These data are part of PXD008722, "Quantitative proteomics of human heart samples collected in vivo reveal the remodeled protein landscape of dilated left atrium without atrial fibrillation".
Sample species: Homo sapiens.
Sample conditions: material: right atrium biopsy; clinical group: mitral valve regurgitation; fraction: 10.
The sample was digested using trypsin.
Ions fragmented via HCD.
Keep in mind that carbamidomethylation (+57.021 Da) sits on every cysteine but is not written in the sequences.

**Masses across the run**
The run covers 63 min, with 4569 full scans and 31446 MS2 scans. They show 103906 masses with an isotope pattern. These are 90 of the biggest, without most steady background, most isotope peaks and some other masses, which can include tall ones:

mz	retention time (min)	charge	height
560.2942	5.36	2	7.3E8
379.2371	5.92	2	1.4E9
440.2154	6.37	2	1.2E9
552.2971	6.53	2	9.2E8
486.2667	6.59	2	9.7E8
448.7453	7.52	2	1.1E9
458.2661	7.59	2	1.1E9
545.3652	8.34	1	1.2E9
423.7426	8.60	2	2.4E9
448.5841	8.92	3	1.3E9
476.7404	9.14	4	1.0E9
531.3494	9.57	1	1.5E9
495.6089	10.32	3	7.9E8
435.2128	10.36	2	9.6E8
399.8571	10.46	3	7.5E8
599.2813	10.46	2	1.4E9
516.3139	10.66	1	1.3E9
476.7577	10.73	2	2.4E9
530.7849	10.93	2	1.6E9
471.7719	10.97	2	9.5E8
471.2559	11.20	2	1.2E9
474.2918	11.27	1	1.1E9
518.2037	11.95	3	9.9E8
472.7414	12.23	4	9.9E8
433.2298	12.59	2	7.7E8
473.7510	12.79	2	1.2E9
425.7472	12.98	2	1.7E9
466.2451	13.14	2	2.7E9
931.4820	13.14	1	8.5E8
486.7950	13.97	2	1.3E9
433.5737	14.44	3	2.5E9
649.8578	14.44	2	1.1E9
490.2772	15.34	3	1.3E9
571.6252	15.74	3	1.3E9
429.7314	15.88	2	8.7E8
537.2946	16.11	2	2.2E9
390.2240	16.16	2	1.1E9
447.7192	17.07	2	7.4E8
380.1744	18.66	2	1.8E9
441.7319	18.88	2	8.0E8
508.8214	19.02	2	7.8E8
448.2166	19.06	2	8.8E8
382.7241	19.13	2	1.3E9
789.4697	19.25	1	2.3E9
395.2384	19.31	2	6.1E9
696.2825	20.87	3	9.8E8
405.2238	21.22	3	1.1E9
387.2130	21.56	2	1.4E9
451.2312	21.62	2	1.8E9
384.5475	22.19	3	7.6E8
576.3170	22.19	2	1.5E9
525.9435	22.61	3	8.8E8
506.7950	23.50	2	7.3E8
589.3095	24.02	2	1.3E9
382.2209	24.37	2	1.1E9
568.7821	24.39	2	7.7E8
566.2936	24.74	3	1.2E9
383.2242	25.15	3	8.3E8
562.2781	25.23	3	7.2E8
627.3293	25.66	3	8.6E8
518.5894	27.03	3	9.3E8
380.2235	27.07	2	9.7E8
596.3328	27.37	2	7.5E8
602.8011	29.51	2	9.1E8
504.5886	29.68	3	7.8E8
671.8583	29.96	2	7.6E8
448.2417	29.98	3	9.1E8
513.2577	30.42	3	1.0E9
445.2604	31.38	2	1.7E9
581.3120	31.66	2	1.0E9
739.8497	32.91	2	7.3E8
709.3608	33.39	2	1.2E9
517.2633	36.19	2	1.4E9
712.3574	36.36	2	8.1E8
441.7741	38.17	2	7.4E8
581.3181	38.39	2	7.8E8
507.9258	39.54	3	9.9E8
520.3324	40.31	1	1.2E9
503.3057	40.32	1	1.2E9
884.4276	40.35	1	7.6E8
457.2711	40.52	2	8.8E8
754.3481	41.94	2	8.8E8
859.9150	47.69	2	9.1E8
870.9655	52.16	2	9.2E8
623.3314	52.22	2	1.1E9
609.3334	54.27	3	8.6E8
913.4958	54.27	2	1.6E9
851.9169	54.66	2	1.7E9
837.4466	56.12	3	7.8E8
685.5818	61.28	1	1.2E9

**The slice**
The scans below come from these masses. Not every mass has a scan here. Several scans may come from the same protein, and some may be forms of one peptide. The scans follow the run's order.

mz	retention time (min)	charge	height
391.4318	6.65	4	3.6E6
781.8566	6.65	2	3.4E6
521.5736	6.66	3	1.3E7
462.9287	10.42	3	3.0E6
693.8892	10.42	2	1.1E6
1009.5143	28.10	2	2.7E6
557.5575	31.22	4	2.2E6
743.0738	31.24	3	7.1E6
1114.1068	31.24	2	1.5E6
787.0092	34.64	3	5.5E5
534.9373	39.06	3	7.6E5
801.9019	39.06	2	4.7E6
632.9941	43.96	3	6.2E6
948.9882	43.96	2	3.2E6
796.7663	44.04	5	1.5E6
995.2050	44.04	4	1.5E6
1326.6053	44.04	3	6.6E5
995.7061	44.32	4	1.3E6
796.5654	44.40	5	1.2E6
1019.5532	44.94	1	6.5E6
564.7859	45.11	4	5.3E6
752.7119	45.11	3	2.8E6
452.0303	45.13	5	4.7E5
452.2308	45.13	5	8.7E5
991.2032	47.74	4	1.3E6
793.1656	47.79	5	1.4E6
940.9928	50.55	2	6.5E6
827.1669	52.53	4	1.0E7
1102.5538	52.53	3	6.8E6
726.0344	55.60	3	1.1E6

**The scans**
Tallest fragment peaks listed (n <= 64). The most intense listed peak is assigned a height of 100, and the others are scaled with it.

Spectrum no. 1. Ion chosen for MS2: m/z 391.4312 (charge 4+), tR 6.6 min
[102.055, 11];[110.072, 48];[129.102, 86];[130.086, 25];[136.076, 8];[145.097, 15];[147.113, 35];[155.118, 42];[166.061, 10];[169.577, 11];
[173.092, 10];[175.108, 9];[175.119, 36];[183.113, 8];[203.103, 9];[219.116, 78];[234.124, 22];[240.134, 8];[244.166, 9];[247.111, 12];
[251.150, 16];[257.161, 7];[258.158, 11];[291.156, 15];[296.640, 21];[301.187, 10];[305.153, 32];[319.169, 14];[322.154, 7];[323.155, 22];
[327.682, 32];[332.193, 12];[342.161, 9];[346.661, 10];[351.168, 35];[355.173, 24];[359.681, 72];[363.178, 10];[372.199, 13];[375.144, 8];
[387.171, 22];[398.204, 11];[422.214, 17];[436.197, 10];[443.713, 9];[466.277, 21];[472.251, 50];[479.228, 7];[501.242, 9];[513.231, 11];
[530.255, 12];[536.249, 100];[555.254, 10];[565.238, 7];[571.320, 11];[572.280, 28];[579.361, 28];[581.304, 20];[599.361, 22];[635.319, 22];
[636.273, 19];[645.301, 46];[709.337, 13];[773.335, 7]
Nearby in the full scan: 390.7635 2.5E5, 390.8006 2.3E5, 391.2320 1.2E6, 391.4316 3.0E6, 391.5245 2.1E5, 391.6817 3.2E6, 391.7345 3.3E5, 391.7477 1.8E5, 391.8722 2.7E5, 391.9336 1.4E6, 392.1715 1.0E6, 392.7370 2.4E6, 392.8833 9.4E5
Assignments: 175.119 = y1 +R, 322.154 = y2 +M(ox), 436.197 = y3 +N, 565.238 = y4 +E, 636.273 = y5 +A, 773.335 = y6 +H, 387.171 = y6++, 443.713 = y7++ +I, 301.187 = b3 +KTA, 530.255 = b5 +ND, 258.158 = y2-CH4SO, 372.199 = y3-CH4SO, 501.242 = y4-CH4SO, 572.280 = y5-CH4SO, 709.337 = y6-CH4SO, 355.173 = y6-CH4SO++, 398.204 = b4-NH3, 513.231 = b5-NH3, 555.254 = b10-H2O++, 102.055 = immonium E, 110.072 = immonium H
Proposed sequence: KTANDM(ox)IHAENM(ox)R 99%
From: Moesin (MSN, P26038)

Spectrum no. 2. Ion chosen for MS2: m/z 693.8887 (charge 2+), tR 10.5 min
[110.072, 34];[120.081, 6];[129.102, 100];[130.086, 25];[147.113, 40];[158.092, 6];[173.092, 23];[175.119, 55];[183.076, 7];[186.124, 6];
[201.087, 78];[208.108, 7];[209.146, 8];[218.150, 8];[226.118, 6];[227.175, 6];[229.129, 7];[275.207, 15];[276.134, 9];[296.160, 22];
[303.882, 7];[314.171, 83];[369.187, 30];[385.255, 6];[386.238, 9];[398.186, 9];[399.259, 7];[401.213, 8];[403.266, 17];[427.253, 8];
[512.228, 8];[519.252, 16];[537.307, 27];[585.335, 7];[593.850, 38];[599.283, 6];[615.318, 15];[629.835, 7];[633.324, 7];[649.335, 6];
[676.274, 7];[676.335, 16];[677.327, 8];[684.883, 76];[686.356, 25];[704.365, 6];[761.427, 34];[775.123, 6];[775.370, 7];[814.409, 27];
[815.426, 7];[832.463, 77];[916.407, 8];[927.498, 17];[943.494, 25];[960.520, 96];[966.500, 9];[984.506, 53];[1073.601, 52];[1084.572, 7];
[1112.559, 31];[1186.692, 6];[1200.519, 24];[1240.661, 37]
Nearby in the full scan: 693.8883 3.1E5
Assignments: 147.113 = y1 +K, 275.207 = y2 +K, 403.266 = y3 +Q, 761.427 = y6 +SRD, 832.463 = y7 +A, 960.520 = y8 +Q, 1073.601 = y9 +L, 537.307 = y9++, 1186.692 = y10 +L, 593.850 = y10++, 201.087 = b2 +EA, 314.171 = b3 +L, 427.253 = b4 +L, 984.506 = b9, 1112.559 = b10 +Q, 1240.661 = b11 +K, 129.102 = y1-H2O, 130.086 = y1-NH3, 385.255 = y3-H2O, 386.238 = y3-NH3, 815.426 = y7-NH3, 943.494 = y8-NH3, 585.335 = y10-NH3++, 183.076 = b2-H2O, 296.160 = b3-H2O, 966.500 = b9-H2O, 173.092 = a2, 399.259 = a4, 1084.572 = a10, 684.883 = prec-H2O++, 227.175 = int. LL
Proposed sequence: EALLQASRDQKK 99%
From: Moesin (MSN, P26038)

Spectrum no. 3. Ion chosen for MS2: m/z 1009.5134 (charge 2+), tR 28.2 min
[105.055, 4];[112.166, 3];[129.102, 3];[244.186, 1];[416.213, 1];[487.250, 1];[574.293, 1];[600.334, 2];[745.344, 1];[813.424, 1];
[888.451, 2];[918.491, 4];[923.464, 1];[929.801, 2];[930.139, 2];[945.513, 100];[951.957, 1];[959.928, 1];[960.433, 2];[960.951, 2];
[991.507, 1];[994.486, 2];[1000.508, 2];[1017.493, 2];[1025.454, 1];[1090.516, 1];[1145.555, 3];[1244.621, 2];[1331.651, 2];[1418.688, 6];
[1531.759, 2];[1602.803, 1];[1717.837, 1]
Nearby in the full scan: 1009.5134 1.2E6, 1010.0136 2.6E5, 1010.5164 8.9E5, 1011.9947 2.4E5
Assignments: 574.293 = y5, 888.451 = y8 +SQV, 1017.493 = y9 +E, 1145.555 = y10 +Q, 1244.621 = y11 +V, 1331.651 = y12 +S, 1418.688 = y13 +S, 1531.759 = y14 +L, 1602.803 = y15 +A, 1717.837 = y16 +D, 923.464 = y17++ +K, 416.213 = b4, 487.250 = b5 +A, 600.334 = b6 +L, 1000.508 = prec-H2O++
Proposed sequence: TAKDALSSVQESQVAQ(deam)QAR 50% or TAKDALSSVQESQVAQQ(deam)AR 45%
The peaks do not settle the modification site.
From: Apolipoprotein C-III (APOC3, P02656)

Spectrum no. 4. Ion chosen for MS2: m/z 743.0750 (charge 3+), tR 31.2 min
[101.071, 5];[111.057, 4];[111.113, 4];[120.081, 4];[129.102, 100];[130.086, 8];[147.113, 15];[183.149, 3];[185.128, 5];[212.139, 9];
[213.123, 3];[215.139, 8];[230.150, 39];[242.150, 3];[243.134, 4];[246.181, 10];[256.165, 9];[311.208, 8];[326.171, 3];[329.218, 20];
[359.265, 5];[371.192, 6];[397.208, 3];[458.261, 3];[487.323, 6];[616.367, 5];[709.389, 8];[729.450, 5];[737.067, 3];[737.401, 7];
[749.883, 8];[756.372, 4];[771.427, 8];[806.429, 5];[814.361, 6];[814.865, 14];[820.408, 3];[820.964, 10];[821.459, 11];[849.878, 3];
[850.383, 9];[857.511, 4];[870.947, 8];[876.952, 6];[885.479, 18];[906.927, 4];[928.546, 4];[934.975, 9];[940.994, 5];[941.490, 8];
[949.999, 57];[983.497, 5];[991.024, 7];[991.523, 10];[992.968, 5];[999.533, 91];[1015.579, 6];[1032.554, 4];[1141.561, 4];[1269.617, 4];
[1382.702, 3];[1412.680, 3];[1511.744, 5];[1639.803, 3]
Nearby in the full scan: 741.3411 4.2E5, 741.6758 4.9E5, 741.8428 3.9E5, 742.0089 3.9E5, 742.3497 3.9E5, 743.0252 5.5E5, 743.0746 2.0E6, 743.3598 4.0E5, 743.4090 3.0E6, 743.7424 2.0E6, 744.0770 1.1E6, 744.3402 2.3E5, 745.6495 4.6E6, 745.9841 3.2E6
Assignments: 147.113 = y1 +K, 246.181 = y2 +V, 359.265 = y3 +L, 487.323 = y4 +Q, 616.367 = y5 +E, 729.450 = y6 +L, 857.511 = y7 +Q, 928.546 = y8 +A, 1015.579 = y9 +S, 771.427 = y13++, 820.964 = y14++ +V, 885.479 = y15++ +E, 949.999 = y16++ +E, 999.533 = y17++ +V, 709.389 = y18+++ +K, 230.150 = b2 +TK, 329.218 = b3 +V, 458.261 = b4 +E, 749.883 = b13++, 806.429 = b14++ +L, 870.947 = b15++ +E, 934.975 = b16++ +Q, 991.523 = b17++ +L, 129.102 = y1-H2O, 130.086 = y1-NH3, 940.994 = y16-H2O++, 941.490 = y16-NH3++, 991.024 = y17-NH3++, 212.139 = b2-H2O, 213.123 = b2-NH3, 311.208 = b3-H2O, 737.067 = prec-H2O+++, 737.401 = prec-NH3+++, 215.139 = int. LE-CO, 242.150 = int. QL, 243.134 = int. LE, 371.192 = int. QLE, 101.071 = immonium Q, 821.459 = y14++ isotope
Proposed sequence: TKVEEVNRQQSAQLEQLVK 99%
From: FYVE and coiled-coil domain-containing protein 1 (FYCO1, Q9BQS8)

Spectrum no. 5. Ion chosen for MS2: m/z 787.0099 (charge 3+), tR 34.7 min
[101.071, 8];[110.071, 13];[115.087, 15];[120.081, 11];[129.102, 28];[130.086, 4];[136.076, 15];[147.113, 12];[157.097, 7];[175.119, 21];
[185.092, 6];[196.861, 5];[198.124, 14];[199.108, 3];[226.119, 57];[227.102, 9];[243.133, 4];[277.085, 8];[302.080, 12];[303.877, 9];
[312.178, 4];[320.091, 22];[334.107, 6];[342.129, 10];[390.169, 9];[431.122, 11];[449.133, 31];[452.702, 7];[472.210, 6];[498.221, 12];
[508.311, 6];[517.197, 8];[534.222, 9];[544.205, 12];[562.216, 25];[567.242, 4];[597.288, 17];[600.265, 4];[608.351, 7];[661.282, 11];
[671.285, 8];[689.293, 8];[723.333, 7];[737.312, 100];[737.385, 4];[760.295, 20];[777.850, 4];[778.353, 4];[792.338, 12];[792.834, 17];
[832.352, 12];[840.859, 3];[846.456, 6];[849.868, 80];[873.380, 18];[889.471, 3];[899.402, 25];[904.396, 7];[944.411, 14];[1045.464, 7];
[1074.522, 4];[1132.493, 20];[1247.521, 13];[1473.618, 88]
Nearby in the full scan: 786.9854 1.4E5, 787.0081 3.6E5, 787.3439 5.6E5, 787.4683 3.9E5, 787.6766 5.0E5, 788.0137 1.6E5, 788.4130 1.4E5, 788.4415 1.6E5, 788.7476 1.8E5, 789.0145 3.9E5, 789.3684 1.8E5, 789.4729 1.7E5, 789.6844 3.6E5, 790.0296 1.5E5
Assignments: 175.119 = y1 +R, 312.178 = y2 +H, 472.210 = y3 +C, 600.265 = y4 +Q, 760.295 = y5 +C, 873.380 = y6 +I, 944.411 = y7 +A, 1045.464 = y8 +T, 1132.493 = y9 +S, 1247.521 = y10 +D, 1473.618 = y12 +PE, 737.312 = y12++, 849.868 = y14++ +PQ, 899.402 = y15++ +V, 320.091 = b3 +DGM(ox), 449.133 = b4 +E, 562.216 = b5 +L, 661.282 = b6 +V, 792.338 = y13-H2O++, 792.834 = y13-NH3++, 840.859 = y14-H2O++, 302.080 = b3-H2O, 431.122 = b4-H2O, 498.221 = b5-CH4SO, 544.205 = b5-H2O, 597.288 = b6-CH4SO, 534.222 = a5, 198.124 = int. PQ-CO, 199.108 = int. PE-CO, 226.119 = int. PQ, 227.102 = int. PE, 243.133 = int. EL, 277.085 = int. M(ox)E, 334.107 = int. GM(ox)E, 342.129 = int. PED, 390.169 = int. M(ox)EL, 567.242 = int. PQPED, 101.071 = immonium Q, 110.071 = immonium H
Proposed sequence: DGM(ox)ELVPQPEDSTAICQCHR 99%
From: Protein O-glucosyltransferase 3 (POGLUT3, Q7Z4H8)

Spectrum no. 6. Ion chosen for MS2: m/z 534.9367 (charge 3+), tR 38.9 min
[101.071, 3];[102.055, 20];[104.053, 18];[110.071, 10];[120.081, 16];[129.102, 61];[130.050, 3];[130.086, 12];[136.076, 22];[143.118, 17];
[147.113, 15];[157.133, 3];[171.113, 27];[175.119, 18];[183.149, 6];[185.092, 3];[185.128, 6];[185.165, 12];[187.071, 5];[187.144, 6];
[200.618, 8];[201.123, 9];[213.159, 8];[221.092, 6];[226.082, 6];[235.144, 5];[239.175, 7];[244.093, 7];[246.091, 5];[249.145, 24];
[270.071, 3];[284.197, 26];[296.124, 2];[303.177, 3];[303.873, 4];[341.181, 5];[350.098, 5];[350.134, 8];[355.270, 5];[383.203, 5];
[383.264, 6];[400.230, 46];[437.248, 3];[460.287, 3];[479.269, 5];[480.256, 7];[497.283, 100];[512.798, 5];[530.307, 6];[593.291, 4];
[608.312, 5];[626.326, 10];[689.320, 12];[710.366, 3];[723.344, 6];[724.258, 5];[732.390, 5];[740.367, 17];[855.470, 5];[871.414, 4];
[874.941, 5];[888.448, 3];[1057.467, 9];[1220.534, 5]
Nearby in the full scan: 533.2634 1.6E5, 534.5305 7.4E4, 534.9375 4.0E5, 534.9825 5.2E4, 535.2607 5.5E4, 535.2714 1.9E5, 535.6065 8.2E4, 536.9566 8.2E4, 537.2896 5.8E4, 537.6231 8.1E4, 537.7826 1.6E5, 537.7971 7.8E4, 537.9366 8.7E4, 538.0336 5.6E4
Assignments: 175.119 = y1 +R, 303.177 = y3 +GA, 400.230 = y4 +P, 200.618 = y4++, 497.283 = y5 +P, 249.145 = y5++, 626.326 = y6 +E, 740.367 = y7 +N, 871.414 = y8 +M, 1057.467 = y10 +GQ(deam), 1220.534 = y11 +Y, 171.113 = b2 +VA, 284.197 = b3 +L, 383.264 = b4 +V, 732.390 = b7 +YGQ(deam), 383.203 = y4-NH3, 480.256 = y5-NH3, 608.312 = y6-H2O, 723.344 = y7-NH3, 143.118 = a2, 355.270 = a4, 157.133 = int. AL-CO, 185.128 = int. AL, 185.165 = int. LV-CO, 187.071 = int. GQ(deam), 213.159 = int. LV, 221.092 = int. YG, 226.082 = int. NE-H2O, 244.093 = int. NE, 246.091 = int. MN, 350.134 = int. YGQ(deam), 102.055 = immonium E, 104.053 = immonium M, 136.076 = immonium Y
Proposed sequence: VALVYGQ(deam)MNEPPGAR 98%
From: ATP synthase F(1) complex subunit beta, mitochondrial (ATP5F1B, P06576)

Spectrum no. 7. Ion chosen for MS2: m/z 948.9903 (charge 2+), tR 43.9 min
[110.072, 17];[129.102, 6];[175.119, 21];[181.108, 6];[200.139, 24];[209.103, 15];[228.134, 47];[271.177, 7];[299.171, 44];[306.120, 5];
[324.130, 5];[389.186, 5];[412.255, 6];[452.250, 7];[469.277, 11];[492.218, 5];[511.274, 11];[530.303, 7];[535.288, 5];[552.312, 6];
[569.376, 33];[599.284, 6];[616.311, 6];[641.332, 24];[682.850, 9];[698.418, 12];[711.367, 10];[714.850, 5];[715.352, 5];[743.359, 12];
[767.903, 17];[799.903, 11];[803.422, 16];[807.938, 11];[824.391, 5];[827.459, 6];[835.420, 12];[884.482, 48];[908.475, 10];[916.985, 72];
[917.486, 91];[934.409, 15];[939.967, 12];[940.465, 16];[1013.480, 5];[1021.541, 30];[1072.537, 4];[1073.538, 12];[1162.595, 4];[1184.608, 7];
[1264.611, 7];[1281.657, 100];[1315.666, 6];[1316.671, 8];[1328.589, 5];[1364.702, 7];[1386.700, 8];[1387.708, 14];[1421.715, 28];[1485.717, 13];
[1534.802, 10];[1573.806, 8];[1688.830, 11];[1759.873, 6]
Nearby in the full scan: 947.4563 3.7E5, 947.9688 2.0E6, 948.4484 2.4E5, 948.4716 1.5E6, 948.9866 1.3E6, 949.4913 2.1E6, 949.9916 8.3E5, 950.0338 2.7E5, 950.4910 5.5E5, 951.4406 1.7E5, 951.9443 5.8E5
Assignments: 175.119 = y1 +R, 569.376 = y5, 698.418 = y6 +E, 827.459 = y7 +E, 884.482 = y8 +G, 1021.541 = y9 +H, 511.274 = y9++, 1184.608 = y10 +Y, 1281.657 = y11 +P, 641.332 = y11++, 714.850 = y12++ +M(ox), 1485.717 = y13 +G, 743.359 = y13++, 799.903 = y14++ +L, 835.420 = y15++ +A, 228.134 = b2 +NL, 299.171 = b3 +A, 412.255 = b4 +L, 469.277 = b5 +G, 616.311 = b6 +M(ox), 1013.480 = b9 +PYH, 1328.589 = b12 +GEE, 1364.702 = y12-CH4SO, 682.850 = y12-CH4SO++, 1421.715 = y13-CH4SO, 1534.802 = y14-CH4SO, 767.903 = y14-CH4SO++, 803.422 = y15-CH4SO++, 452.250 = b5-NH3, 552.312 = b6-CH4SO, 599.284 = b6-NH3, 200.139 = a2, 271.177 = a3, 916.985 = prec-CH4SO++, 940.465 = prec-NH3++, 306.120 = int. HGE-H2O, 324.130 = int. HGE, 389.186 = int. ALGM(ox), 110.072 = immonium H, 715.352 = y12++ isotope, 917.486 = prec-CH4SO++ isotope
Proposed sequence: NLALGM(ox)PYHGEEPLALR 99%
From: Isoform 2 of Spectrin beta chain, erythrocytic (SPTB, P11277-2)

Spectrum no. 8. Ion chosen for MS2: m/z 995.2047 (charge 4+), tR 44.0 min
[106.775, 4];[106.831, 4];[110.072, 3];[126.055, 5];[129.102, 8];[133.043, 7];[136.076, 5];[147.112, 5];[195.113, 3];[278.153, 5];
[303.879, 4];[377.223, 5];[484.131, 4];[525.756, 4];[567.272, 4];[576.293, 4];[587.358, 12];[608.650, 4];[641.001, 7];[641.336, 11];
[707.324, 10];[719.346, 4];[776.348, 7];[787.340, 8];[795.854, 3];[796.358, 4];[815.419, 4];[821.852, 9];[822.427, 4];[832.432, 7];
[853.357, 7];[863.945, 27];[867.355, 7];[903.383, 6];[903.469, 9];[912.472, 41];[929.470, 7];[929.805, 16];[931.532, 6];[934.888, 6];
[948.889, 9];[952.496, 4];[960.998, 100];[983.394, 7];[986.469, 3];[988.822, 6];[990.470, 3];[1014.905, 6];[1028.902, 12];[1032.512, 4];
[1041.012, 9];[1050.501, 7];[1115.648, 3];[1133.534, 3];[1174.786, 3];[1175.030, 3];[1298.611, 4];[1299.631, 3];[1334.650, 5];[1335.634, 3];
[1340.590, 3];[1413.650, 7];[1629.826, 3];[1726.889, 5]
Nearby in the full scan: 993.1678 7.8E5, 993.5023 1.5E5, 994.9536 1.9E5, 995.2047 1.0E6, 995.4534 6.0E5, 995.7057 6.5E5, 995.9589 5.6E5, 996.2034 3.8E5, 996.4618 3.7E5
Assignments: 147.112 = y1 +K, 278.153 = y2 +M, 377.223 = y3 +V, 587.358 = y5 +PI, 931.532 = y8 +SKE, 1115.648 = y10 +AI, 1629.826 = y14, 815.419 = y14++, 1726.889 = y15 +P, 863.945 = y15++, 576.293 = y15+++, 912.472 = y16++ +P, 608.650 = y16+++, 960.998 = y17++ +P, 641.001 = y17+++, 1041.012 = y18++ +C, 719.346 = b6, 832.432 = b7 +L, 903.469 = b8 +A, 1050.501 = b9 +M(ox), 525.756 = b9++, 1298.611 = b11 +TF, 1413.650 = b12 +D, 707.324 = b12++, 787.340 = b13++ +C, 867.355 = b14++ +C, 948.889 = b15++ +Y, 1028.902 = b16++ +C, 129.102 = y1-H2O, 1133.534 = b10-H2O, 567.272 = b10-H2O++, 195.113 = int. PP, 484.131 = int. CCY, 110.072 = immonium H, 133.043 = immonium C(cam), 136.076 = immonium Y, 641.336 = y17+++ isotope
Proposed sequence: TLTHEHLAM(ox)TFDCCYCPPPPCQEAISKEPIVMK picked at isotope +1 99%
From: N-acetyltaurine hydrolase (PTER, Q96BW5)

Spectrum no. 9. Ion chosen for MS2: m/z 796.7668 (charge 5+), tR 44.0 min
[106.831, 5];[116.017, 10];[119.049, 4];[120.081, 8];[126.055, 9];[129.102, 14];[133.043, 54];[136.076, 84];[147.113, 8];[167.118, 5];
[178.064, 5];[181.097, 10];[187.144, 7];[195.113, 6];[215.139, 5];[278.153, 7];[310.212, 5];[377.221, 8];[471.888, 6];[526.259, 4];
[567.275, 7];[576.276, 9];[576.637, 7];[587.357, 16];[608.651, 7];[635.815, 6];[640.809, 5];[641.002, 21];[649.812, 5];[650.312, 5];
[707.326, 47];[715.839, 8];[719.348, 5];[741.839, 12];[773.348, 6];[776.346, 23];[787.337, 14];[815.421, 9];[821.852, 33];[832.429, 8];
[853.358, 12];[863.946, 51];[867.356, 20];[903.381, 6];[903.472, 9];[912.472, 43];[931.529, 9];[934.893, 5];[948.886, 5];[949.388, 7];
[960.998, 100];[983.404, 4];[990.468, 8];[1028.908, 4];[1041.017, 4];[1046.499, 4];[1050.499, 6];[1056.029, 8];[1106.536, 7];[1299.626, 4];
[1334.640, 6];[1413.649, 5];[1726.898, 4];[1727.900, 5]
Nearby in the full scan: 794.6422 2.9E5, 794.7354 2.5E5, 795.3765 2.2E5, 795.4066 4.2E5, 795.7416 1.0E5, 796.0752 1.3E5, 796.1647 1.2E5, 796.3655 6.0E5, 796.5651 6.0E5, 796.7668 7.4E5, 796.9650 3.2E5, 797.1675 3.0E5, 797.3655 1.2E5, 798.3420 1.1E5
Assignments: 147.113 = y1 +K, 278.153 = y2 +M, 377.221 = y3 +V, 587.357 = y5 +PI, 931.529 = y8 +SKE, 815.421 = y14++, 1726.898 = y15 +P, 863.946 = y15++, 912.472 = y16++ +P, 608.651 = y16+++, 960.998 = y17++ +P, 641.002 = y17+++, 1041.017 = y18++ +C, 215.139 = b2 +TL, 719.348 = b6, 832.429 = b7 +L, 903.472 = b8 +A, 1050.499 = b9 +M(ox), 576.276 = b10++ +T, 649.812 = b11++ +F, 1413.649 = b12 +D, 707.326 = b12++, 471.888 = b12+++, 787.337 = b13++ +C, 867.356 = b14++ +C, 948.886 = b15++ +Y, 1028.908 = b16++ +C, 129.102 = y1-H2O, 567.275 = b10-H2O++, 640.809 = b11-H2O++, 187.144 = a2, 167.118 = int. PP-CO, 195.113 = int. PP, 310.212 = int. PIV, 120.081 = immonium F, 133.043 = immonium C(cam), 136.076 = immonium Y, 650.312 = b11++ isotope, 949.388 = b15++ isotope, 1727.900 = y15 isotope
Proposed sequence: TLTHEHLAM(ox)TFDCCYCPPPPCQEAISKEPIVMK picked at isotope +3 99%
From: N-acetyltaurine hydrolase (PTER, Q96BW5)

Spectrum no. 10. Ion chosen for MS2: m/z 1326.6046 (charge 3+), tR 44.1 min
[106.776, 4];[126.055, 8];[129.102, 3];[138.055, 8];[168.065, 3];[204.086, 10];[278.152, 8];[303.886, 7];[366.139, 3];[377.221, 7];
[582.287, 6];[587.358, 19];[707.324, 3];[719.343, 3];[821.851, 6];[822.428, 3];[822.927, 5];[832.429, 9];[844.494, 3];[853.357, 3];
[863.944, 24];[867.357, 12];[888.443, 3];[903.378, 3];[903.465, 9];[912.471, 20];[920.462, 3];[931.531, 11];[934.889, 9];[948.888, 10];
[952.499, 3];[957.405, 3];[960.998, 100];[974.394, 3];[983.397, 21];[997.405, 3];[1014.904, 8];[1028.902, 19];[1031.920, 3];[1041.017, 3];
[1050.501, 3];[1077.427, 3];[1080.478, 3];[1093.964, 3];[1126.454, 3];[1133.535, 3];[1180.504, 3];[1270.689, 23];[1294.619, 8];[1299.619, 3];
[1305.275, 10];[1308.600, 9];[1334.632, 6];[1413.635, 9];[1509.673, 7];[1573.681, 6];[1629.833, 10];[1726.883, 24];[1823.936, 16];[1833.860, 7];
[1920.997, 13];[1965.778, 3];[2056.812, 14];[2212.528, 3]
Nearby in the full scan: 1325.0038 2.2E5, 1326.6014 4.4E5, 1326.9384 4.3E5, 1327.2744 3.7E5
Assignments: 278.152 = y2 +MK, 377.221 = y3 +V, 587.358 = y5 +PI, 844.494 = y7 +KE, 931.531 = y8 +S, 1629.833 = y14, 1726.883 = y15 +P, 863.944 = y15++, 1823.936 = y16 +P, 912.471 = y16++, 1920.997 = y17 +P, 960.998 = y17++, 1041.017 = y18++ +C, 582.287 = b5, 719.343 = b6 +H, 832.429 = b7 +L, 903.465 = b8 +A, 1050.501 = b9 +M(ox), 1413.635 = b12 +TFD, 707.324 = b12++, 1573.681 = b13 +C, 867.357 = b14++ +C, 948.888 = b15++ +Y, 2056.812 = b16 +C, 1028.902 = b16++, 1077.427 = b17++ +P, 129.102 = y1-H2O, 1133.535 = b10-H2O, 1509.673 = b13-CH4SO
Proposed sequence: TLTHEHLAM(ox)TFDCCYCPPPPCQEAISKEPIVMK picked at isotope +1 99%
From: N-acetyltaurine hydrolase (PTER, Q96BW5)

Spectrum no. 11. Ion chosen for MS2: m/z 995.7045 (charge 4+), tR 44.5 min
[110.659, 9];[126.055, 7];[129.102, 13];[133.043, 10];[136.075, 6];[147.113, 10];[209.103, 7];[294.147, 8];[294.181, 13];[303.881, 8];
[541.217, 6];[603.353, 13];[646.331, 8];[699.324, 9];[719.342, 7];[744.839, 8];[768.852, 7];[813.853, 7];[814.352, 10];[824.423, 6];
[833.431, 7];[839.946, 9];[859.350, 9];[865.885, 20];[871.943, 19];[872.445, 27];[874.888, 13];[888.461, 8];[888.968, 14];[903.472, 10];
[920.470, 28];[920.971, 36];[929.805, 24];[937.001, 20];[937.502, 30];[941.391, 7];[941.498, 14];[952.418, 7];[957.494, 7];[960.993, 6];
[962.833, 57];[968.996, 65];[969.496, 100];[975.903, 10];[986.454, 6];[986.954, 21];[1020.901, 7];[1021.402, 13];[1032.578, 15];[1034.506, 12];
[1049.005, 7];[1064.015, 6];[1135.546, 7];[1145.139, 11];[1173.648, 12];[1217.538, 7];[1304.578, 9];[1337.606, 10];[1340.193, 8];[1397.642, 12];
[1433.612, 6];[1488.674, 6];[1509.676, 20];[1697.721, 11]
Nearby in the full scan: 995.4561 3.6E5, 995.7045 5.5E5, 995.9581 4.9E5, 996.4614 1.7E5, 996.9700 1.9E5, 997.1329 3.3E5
Assignments: 147.113 = y1 +K, 294.147 = y2 +M(ox), 603.353 = y5 +PIV, 871.943 = y15++, 920.470 = y16++ +P, 968.996 = y17++ +P, 646.331 = y17+++, 1049.005 = y18++ +C, 719.342 = b6, 903.472 = b8 +LA, 1034.506 = b9 +M, 1135.546 = b10 +T, 1397.642 = b12 +FD, 699.324 = b12++, 859.350 = b14++ +CC, 1020.901 = b16++ +YC, 129.102 = y1-H2O, 839.946 = y15-CH4SO++, 937.001 = y17-CH4SO++, 133.043 = immonium C(cam), 136.075 = immonium Y, 872.445 = y15++ isotope, 920.971 = y16++ isotope, 937.502 = y17-CH4SO++ isotope, 969.496 = y17++ isotope, 1021.402 = b16++ isotope
Proposed sequence: TLTHEHLAMTFDCCYCPPPPCQEAISKEPIVM(ox)K picked at isotope +3 90%
From: N-acetyltaurine hydrolase (PTER, Q96BW5)

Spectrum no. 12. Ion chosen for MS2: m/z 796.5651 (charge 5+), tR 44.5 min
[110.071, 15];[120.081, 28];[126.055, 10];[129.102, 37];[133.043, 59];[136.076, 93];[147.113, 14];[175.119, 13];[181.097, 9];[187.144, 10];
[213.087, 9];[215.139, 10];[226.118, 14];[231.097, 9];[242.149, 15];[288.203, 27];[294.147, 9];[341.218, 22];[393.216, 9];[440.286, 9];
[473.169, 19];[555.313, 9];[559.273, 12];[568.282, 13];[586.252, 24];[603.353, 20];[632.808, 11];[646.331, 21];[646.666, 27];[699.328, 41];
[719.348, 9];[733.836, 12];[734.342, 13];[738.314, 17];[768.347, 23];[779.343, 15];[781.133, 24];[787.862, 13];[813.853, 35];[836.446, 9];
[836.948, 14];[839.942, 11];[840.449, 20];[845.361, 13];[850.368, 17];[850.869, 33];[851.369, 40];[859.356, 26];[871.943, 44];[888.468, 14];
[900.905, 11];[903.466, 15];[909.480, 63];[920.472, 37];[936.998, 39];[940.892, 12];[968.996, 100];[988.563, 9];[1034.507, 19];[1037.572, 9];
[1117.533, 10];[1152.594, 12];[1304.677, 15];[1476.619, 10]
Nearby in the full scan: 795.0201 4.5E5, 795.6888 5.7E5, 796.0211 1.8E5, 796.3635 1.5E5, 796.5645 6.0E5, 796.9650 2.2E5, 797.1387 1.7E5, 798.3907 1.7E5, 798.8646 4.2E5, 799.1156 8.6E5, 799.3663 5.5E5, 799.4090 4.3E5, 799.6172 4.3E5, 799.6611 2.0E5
Assignments: 147.113 = y1 +K, 294.147 = y2 +M(ox), 393.216 = y3 +V, 603.353 = y5 +PI, 871.943 = y15++, 920.472 = y16++ +P, 968.996 = y17++ +P, 646.331 = y17+++, 215.139 = b2 +TL, 719.348 = b6, 903.466 = b8 +LA, 1034.507 = b9 +M, 568.282 = b10++ +T, 699.328 = b12++ +FD, 779.343 = b13++ +C, 859.356 = b14++ +C, 940.892 = b15++ +Y, 129.102 = y1-H2O, 839.942 = y15-CH4SO++, 888.468 = y16-CH4SO++, 936.998 = y17-CH4SO++, 559.273 = b10-H2O++, 632.808 = b11-H2O++, 187.144 = a2, 110.071 = immonium H, 120.081 = immonium F, 133.043 = immonium C(cam), 136.076 = immonium Y, 646.666 = y17+++ isotope, 840.449 = y15-CH4SO++ isotope
Proposed sequence: TLTHEHLAMTFDCCYCPPPPCQEAISKEPIVM(ox)K picked at isotope +2 99%
From: N-acetyltaurine hydrolase (PTER, Q96BW5)

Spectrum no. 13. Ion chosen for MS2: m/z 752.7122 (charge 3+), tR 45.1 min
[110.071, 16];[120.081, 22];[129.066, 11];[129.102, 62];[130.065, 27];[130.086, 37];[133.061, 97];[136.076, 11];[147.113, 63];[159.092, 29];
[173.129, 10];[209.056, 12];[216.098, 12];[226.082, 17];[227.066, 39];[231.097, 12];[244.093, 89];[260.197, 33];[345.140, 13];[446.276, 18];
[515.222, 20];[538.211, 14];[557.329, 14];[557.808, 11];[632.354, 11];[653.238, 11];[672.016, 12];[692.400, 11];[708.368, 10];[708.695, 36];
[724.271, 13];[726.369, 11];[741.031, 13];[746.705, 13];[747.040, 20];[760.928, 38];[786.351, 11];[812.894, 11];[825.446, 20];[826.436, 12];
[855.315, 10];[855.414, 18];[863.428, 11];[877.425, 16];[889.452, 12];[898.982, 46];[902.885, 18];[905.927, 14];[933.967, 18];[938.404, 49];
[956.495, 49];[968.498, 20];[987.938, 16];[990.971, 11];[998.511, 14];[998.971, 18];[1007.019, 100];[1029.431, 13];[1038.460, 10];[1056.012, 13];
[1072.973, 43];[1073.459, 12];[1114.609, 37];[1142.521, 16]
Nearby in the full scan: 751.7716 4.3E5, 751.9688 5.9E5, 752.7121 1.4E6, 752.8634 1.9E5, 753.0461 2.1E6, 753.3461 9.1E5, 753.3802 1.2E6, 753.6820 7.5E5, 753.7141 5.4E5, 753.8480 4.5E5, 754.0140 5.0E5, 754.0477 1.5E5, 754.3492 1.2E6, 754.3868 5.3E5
Assignments: 147.113 = y1 +K, 260.197 = y2 +L, 446.276 = y3 +W, 632.354 = y4 +W, 889.452 = y6 +EQ, 1114.609 = y8 +PK, 557.808 = y8++, 692.400 = y10++ +RI, 760.928 = y11++ +H, 825.446 = y12++ +E, 898.982 = y13++ +F, 956.495 = y14++ +D, 1007.019 = y15++ +T, 244.093 = b2 +DQ, 345.140 = b3 +T, 1029.431 = b8, 515.222 = b8++, 1142.521 = b9 +I, 812.894 = b13++, 905.927 = b14++ +W, 998.971 = b15++ +W, 129.102 = y1-H2O, 130.086 = y1-NH3, 998.511 = y15-NH3++, 226.082 = b2-H2O, 227.066 = b2-NH3, 216.098 = a2, 746.705 = prec-H2O+++, 747.040 = prec-NH3+++, 855.414 = int. PKEQWW, 110.071 = immonium H, 120.081 = immonium F, 159.092 = immonium W
Proposed sequence: DQTDFEHRIPKEQWWLK 99%
From: ATP-dependent 6-phosphofructokinase, muscle type (PFKM, P08237)

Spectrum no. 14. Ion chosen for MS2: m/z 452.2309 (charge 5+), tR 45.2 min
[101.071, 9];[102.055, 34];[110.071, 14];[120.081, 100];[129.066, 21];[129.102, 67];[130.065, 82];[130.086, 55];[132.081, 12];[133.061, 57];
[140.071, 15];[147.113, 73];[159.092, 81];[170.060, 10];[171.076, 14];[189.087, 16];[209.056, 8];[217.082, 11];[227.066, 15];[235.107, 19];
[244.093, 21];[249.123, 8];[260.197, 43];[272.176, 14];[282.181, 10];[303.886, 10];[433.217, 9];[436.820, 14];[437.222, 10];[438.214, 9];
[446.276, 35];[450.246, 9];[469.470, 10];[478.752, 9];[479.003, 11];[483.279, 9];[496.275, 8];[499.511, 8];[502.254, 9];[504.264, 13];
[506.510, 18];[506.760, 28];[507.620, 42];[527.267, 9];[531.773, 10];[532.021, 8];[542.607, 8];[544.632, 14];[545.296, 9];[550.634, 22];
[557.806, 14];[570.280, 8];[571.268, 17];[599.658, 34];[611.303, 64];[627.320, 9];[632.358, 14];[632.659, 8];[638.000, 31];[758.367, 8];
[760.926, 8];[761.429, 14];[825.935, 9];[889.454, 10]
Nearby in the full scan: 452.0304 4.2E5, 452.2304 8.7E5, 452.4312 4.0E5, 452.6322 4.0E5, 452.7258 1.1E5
Assignments: 147.113 = y1 +K, 260.197 = y2 +L, 446.276 = y3 +W, 632.358 = y4 +W, 889.454 = y6 +EQ, 557.806 = y8++ +PK, 760.926 = y11++ +HRI, 507.620 = y11+++, 550.634 = y12+++ +E, 599.658 = y13+++ +F, 638.000 = y14+++ +D, 244.093 = b2 +DQ, 129.102 = y1-H2O, 130.086 = y1-NH3, 227.066 = b2-NH3, 189.087 = int. TD-CO, 217.082 = int. TD, 570.280 = int. FEHR, 101.071 = immonium Q, 102.055 = immonium E, 110.071 = immonium H, 120.081 = immonium F, 159.092 = immonium W, 761.429 = y11++ isotope
Proposed sequence: DQTDFEHRIPKEQWWLK picked at isotope +1 99%
From: ATP-dependent 6-phosphofructokinase, muscle type (PFKM, P08237)

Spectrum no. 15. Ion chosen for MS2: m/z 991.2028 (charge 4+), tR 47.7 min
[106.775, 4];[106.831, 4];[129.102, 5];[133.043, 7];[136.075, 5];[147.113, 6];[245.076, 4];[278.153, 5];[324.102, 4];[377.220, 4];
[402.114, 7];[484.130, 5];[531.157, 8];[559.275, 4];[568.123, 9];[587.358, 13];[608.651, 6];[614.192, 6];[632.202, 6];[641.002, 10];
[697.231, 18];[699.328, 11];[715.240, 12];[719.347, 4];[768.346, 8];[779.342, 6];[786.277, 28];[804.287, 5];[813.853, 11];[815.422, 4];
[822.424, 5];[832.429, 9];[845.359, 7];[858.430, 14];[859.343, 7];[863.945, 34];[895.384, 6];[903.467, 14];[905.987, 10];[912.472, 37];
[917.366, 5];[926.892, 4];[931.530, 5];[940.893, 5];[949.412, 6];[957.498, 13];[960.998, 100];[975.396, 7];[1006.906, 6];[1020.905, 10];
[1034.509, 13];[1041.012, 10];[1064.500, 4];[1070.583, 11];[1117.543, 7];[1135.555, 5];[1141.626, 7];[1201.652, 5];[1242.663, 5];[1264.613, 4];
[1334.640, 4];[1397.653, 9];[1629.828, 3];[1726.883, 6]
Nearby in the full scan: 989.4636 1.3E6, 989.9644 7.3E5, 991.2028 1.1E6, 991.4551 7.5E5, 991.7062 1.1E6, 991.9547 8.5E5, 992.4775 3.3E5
Assignments: 147.113 = y1 +K, 278.153 = y2 +M, 377.220 = y3 +V, 587.358 = y5 +PI, 931.530 = y8 +SKE, 1629.828 = y14, 815.422 = y14++, 1726.883 = y15 +P, 863.945 = y15++, 912.472 = y16++ +P, 608.651 = y16+++, 960.998 = y17++ +P, 641.002 = y17+++, 1041.012 = y18++ +C, 719.347 = b6, 832.429 = b7 +L, 903.467 = b8 +A, 1034.509 = b9 +M, 1135.555 = b10 +T, 1397.653 = b12 +FD, 699.328 = b12++, 779.342 = b13++ +C, 940.893 = b15++ +CY, 1020.905 = b16++ +C, 129.102 = y1-H2O, 1117.543 = b10-H2O, 559.275 = b10-H2O++, 1264.613 = b11-H2O, 324.102 = int. CY, 484.130 = int. CCY, 133.043 = immonium C(cam), 136.075 = immonium Y
Proposed sequence: TLTHEHLAMTFDCCYCPPPPCQEAISKEPIVMK picked at isotope +1 99%
From: N-acetyltaurine hydrolase (PTER, Q96BW5)

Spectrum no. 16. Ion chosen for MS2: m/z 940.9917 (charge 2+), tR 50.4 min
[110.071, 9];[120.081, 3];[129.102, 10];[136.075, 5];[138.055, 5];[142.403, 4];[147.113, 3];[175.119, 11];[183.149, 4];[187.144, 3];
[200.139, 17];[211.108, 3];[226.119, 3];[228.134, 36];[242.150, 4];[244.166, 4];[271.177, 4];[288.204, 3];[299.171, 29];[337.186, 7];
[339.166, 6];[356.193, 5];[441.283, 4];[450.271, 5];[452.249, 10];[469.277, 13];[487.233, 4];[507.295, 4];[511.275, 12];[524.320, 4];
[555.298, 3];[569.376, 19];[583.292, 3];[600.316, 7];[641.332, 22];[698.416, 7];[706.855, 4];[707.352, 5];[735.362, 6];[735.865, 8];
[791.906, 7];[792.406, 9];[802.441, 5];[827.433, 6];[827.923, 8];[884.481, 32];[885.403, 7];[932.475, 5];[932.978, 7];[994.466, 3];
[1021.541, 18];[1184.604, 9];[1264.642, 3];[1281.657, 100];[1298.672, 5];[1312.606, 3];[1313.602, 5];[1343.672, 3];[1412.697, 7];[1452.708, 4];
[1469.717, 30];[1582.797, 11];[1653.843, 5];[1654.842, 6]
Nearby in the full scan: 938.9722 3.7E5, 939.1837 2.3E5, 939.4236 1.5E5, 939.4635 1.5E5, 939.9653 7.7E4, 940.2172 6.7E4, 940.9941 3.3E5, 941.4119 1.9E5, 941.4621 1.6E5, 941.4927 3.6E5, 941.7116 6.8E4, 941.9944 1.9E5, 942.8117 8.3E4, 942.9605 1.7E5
Compared with scan 7, the neutral mass is about 16.00 Da lighter. Shared peaks include that scan's y5, y6, y8, y9, y9++, y10, y11 and y11++. Shifted by that mass, divided by the ion's charge: that scan's b6 to 600.316, b12 to 1312.606, y12++ to 706.855, y13 to 1469.717, y13++ to 735.362.
Assignments: 175.119 = y1 +R, 288.204 = y2 +L, 569.376 = y5 +PLA, 698.416 = y6 +E, 884.481 = y8 +GE, 1021.541 = y9 +H, 511.275 = y9++, 1184.604 = y10 +Y, 1281.657 = y11 +P, 641.332 = y11++, 1412.697 = y12 +M, 706.855 = y12++, 1469.717 = y13 +G, 735.362 = y13++, 1582.797 = y14 +L, 791.906 = y14++, 1653.843 = y15 +A, 228.134 = b2 +NL, 299.171 = b3 +A, 469.277 = b5 +LG, 600.316 = b6 +M, 1312.606 = b12, 1264.642 = y11-NH3, 211.108 = b2-NH3, 452.249 = b5-NH3, 583.292 = b6-NH3, 200.139 = a2, 271.177 = a3, 441.283 = a5, 932.475 = prec-NH3++, 242.150 = int. ALG, 110.071 = immonium H, 136.075 = immonium Y, 707.352 = y12++ isotope, 735.865 = y13++ isotope, 792.406 = y14++ isotope, 932.978 = prec-NH3++ isotope, 1313.602 = b12 isotope, 1654.842 = y15 isotope
Proposed sequence: NLALGMPYHGEEPLALR 99%
From: Isoform 2 of Spectrin beta chain, erythrocytic (SPTB, P11277-2)

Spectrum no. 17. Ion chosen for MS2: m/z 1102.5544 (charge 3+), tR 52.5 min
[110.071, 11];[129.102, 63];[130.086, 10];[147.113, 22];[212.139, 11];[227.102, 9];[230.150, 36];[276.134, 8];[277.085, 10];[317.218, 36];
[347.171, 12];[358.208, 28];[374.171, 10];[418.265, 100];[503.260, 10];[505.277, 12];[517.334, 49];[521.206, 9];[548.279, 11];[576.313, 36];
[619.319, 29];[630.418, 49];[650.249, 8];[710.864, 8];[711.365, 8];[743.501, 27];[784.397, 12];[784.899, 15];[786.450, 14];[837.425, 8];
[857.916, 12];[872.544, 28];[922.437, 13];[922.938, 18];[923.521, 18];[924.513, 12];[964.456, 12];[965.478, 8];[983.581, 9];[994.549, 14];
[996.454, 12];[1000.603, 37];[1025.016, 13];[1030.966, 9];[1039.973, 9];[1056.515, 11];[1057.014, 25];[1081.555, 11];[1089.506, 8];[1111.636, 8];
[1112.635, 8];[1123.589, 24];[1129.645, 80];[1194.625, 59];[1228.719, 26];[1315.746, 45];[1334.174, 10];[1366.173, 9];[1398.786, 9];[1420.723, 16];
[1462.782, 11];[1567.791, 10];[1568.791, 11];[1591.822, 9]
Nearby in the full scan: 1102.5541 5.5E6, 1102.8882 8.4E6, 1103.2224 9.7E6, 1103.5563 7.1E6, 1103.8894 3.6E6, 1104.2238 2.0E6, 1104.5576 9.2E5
Assignments: 147.113 = y1 +K, 317.218 = y3 +GI, 418.265 = y4 +T, 517.334 = y5 +V, 630.418 = y6 +L, 743.501 = y7 +I, 872.544 = y8 +E, 1000.603 = y9 +Q, 1129.645 = y10 +E, 1228.719 = y11 +V, 1315.746 = y12 +S, 1462.782 = y13 +M(ox), 1591.822 = y14 +E, 1056.515 = y18++, 230.150 = b2 +TK, 358.208 = b3 +Q, 505.277 = b4 +F, 576.313 = b5 +A, 786.450 = b7 +PI, 994.549 = b9 +HA, 1123.589 = b10 +E, 1194.625 = b11 +A, 1420.723 = b13 +PE, 710.864 = b13++, 1567.791 = b14 +F, 784.397 = b14++, 857.916 = b15++ +M(ox), 922.437 = b16++ +E, 129.102 = y1-H2O, 130.086 = y1-NH3, 983.581 = y9-NH3, 1111.636 = y10-H2O, 1398.786 = y13-CH4SO, 212.139 = b2-H2O, 1030.966 = b18-NH3++, 227.102 = int. PE, 276.134 = int. QF, 277.085 = int. M(ox)E, 347.171 = int. QFA, 374.171 = int. PEF, 521.206 = int. PEFM(ox), 548.279 = int. PIHAE, 619.319 = int. PIHAEA, 650.249 = int. PEFM(ox)E, 110.071 = immonium H, 711.365 = b13++ isotope, 784.899 = b14++ isotope, 922.938 = b16++ isotope, 1057.014 = y18++ isotope, 1112.635 = y10-H2O isotope, 1568.791 = b14 isotope
Proposed sequence: TKQFAPIHAEAPEFM(ox)EM(ox)SVEQEILVTGIK 99%
From: ATP synthase F(1) complex subunit beta, mitochondrial (ATP5F1B, P06576)

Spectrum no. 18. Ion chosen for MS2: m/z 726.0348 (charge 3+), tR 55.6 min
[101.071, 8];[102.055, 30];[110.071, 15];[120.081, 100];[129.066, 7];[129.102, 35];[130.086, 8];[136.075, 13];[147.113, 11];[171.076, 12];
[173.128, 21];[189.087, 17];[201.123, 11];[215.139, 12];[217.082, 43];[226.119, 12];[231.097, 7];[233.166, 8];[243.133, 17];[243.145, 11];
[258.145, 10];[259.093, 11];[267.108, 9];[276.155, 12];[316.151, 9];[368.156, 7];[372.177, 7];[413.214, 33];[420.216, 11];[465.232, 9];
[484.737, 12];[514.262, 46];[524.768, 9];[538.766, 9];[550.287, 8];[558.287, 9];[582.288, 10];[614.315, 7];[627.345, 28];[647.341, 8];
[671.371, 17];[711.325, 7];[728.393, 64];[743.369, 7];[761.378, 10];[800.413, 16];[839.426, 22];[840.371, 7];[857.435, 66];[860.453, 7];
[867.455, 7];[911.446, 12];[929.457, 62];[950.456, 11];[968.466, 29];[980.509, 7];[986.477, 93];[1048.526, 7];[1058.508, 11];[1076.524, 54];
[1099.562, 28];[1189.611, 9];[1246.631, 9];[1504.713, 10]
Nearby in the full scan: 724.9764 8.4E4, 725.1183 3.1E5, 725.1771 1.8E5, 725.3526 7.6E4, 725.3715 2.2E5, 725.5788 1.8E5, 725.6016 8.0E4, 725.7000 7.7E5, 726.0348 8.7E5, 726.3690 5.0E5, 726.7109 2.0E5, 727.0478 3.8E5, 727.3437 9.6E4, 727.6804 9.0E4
Assignments: 147.113 = y1 +K, 980.509 = y16++, 217.082 = b2 +TD, 316.151 = b3 +V, 558.287 = b5 +NK, 671.371 = b6 +I, 800.413 = b7 +E, 929.457 = b8 +E, 465.232 = b8++, 1076.524 = b9 +F, 538.766 = b9++, 1189.611 = b10 +L, 129.102 = y1-H2O, 130.086 = y1-NH3, 243.133 = y2-NH3, 911.446 = b8-H2O, 1058.508 = b9-H2O, 950.456 = b16-NH3++, 189.087 = a2, 1048.526 = a9, 372.177 = int. IEE, 102.055 = immonium E, 120.081 = immonium F
Proposed sequence: TDVNKIEEFLEEVLCPP(ox)K 50% or TDVNKIEEFLEEVLCP(ox)PK 20% or anything else 30%
The peaks do not settle the modification site.
From: Chloride intracellular channel protein 4 (CLIC4, Q9Y696), if the peptide is right

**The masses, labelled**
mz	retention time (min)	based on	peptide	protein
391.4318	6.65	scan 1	KTANDM(ox)IHAENM(ox)R	MSN
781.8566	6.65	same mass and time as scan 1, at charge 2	KTANDM(ox)IHAENM(ox)R	MSN
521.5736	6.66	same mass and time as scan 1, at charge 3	KTANDM(ox)IHAENM(ox)R	MSN
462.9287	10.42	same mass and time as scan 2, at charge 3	EALLQASRDQKK	MSN
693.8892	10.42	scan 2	EALLQASRDQKK	MSN
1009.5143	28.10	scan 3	TAKDALSSVQESQVAQ(deam)QAR (site uncertain)	APOC3
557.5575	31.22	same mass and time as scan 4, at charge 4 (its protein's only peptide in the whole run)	TKVEEVNRQQSAQLEQLVK	FYCO1 (rests on one peptide)
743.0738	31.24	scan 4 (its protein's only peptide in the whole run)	TKVEEVNRQQSAQLEQLVK	FYCO1 (rests on one peptide)
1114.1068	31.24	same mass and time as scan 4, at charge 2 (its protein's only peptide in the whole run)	TKVEEVNRQQSAQLEQLVK	FYCO1 (rests on one peptide)
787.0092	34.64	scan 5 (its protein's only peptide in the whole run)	DGM(ox)ELVPQPEDSTAICQCHR	POGLUT3 (rests on one peptide)
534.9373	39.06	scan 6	VALVYGQ(deam)MNEPPGAR	ATP5F1B
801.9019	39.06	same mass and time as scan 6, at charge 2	VALVYGQ(deam)MNEPPGAR	ATP5F1B
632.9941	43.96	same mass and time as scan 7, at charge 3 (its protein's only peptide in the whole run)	NLALGM(ox)PYHGEEPLALR	SPTB (rests on one peptide)
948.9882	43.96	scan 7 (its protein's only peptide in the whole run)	NLALGM(ox)PYHGEEPLALR	SPTB (rests on one peptide)
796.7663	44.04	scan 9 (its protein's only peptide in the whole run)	TLTHEHLAM(ox)TFDCCYCPPPPCQEAISKEPIVMK picked at isotope +3	PTER (rests on one peptide)
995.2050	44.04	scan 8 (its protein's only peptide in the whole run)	TLTHEHLAM(ox)TFDCCYCPPPPCQEAISKEPIVMK picked at isotope +1	PTER (rests on one peptide)
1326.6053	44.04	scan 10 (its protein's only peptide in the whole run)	TLTHEHLAM(ox)TFDCCYCPPPPCQEAISKEPIVMK picked at isotope +1	PTER (rests on one peptide)
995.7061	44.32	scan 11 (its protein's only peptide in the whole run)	TLTHEHLAMTFDCCYCPPPPCQEAISKEPIVM(ox)K picked at isotope +3	PTER (rests on one peptide)
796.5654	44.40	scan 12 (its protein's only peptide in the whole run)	TLTHEHLAMTFDCCYCPPPPCQEAISKEPIVM(ox)K picked at isotope +2	PTER (rests on one peptide)
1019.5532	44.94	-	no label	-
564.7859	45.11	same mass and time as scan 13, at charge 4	DQTDFEHRIPKEQWWLK	PFKM
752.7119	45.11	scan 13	DQTDFEHRIPKEQWWLK	PFKM
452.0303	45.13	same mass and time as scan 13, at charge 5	DQTDFEHRIPKEQWWLK	PFKM
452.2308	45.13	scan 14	DQTDFEHRIPKEQWWLK picked at isotope +1	PFKM
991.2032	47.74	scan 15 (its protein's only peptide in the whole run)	TLTHEHLAMTFDCCYCPPPPCQEAISKEPIVMK picked at isotope +1	PTER (rests on one peptide)
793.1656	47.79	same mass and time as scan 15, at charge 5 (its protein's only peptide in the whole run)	TLTHEHLAMTFDCCYCPPPPCQEAISKEPIVMK picked at isotope +1	PTER (rests on one peptide)
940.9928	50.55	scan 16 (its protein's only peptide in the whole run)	NLALGMPYHGEEPLALR	SPTB (rests on one peptide)
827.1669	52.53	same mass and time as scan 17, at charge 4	TKQFAPIHAEAPEFM(ox)EM(ox)SVEQEILVTGIK	ATP5F1B
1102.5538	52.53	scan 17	TKQFAPIHAEAPEFM(ox)EM(ox)SVEQEILVTGIK	ATP5F1B
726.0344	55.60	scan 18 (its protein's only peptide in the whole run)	TDVNKIEEFLEEVLCPP(ox)K (uncertain)	CLIC4, if the peptide is right (rests on one peptide)

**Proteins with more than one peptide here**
- Scans 1 and 2: 2 peptides of Moesin (MSN, P26038). These scans cover residues 401-412 and 538-550 of its 577 residues.
- Scans 6 and 17: 2 peptides of ATP synthase F(1) complex subunit beta, mitochondrial (ATP5F1B, P06576). These scans cover residues 160-188 and 265-279 of its 529 residues.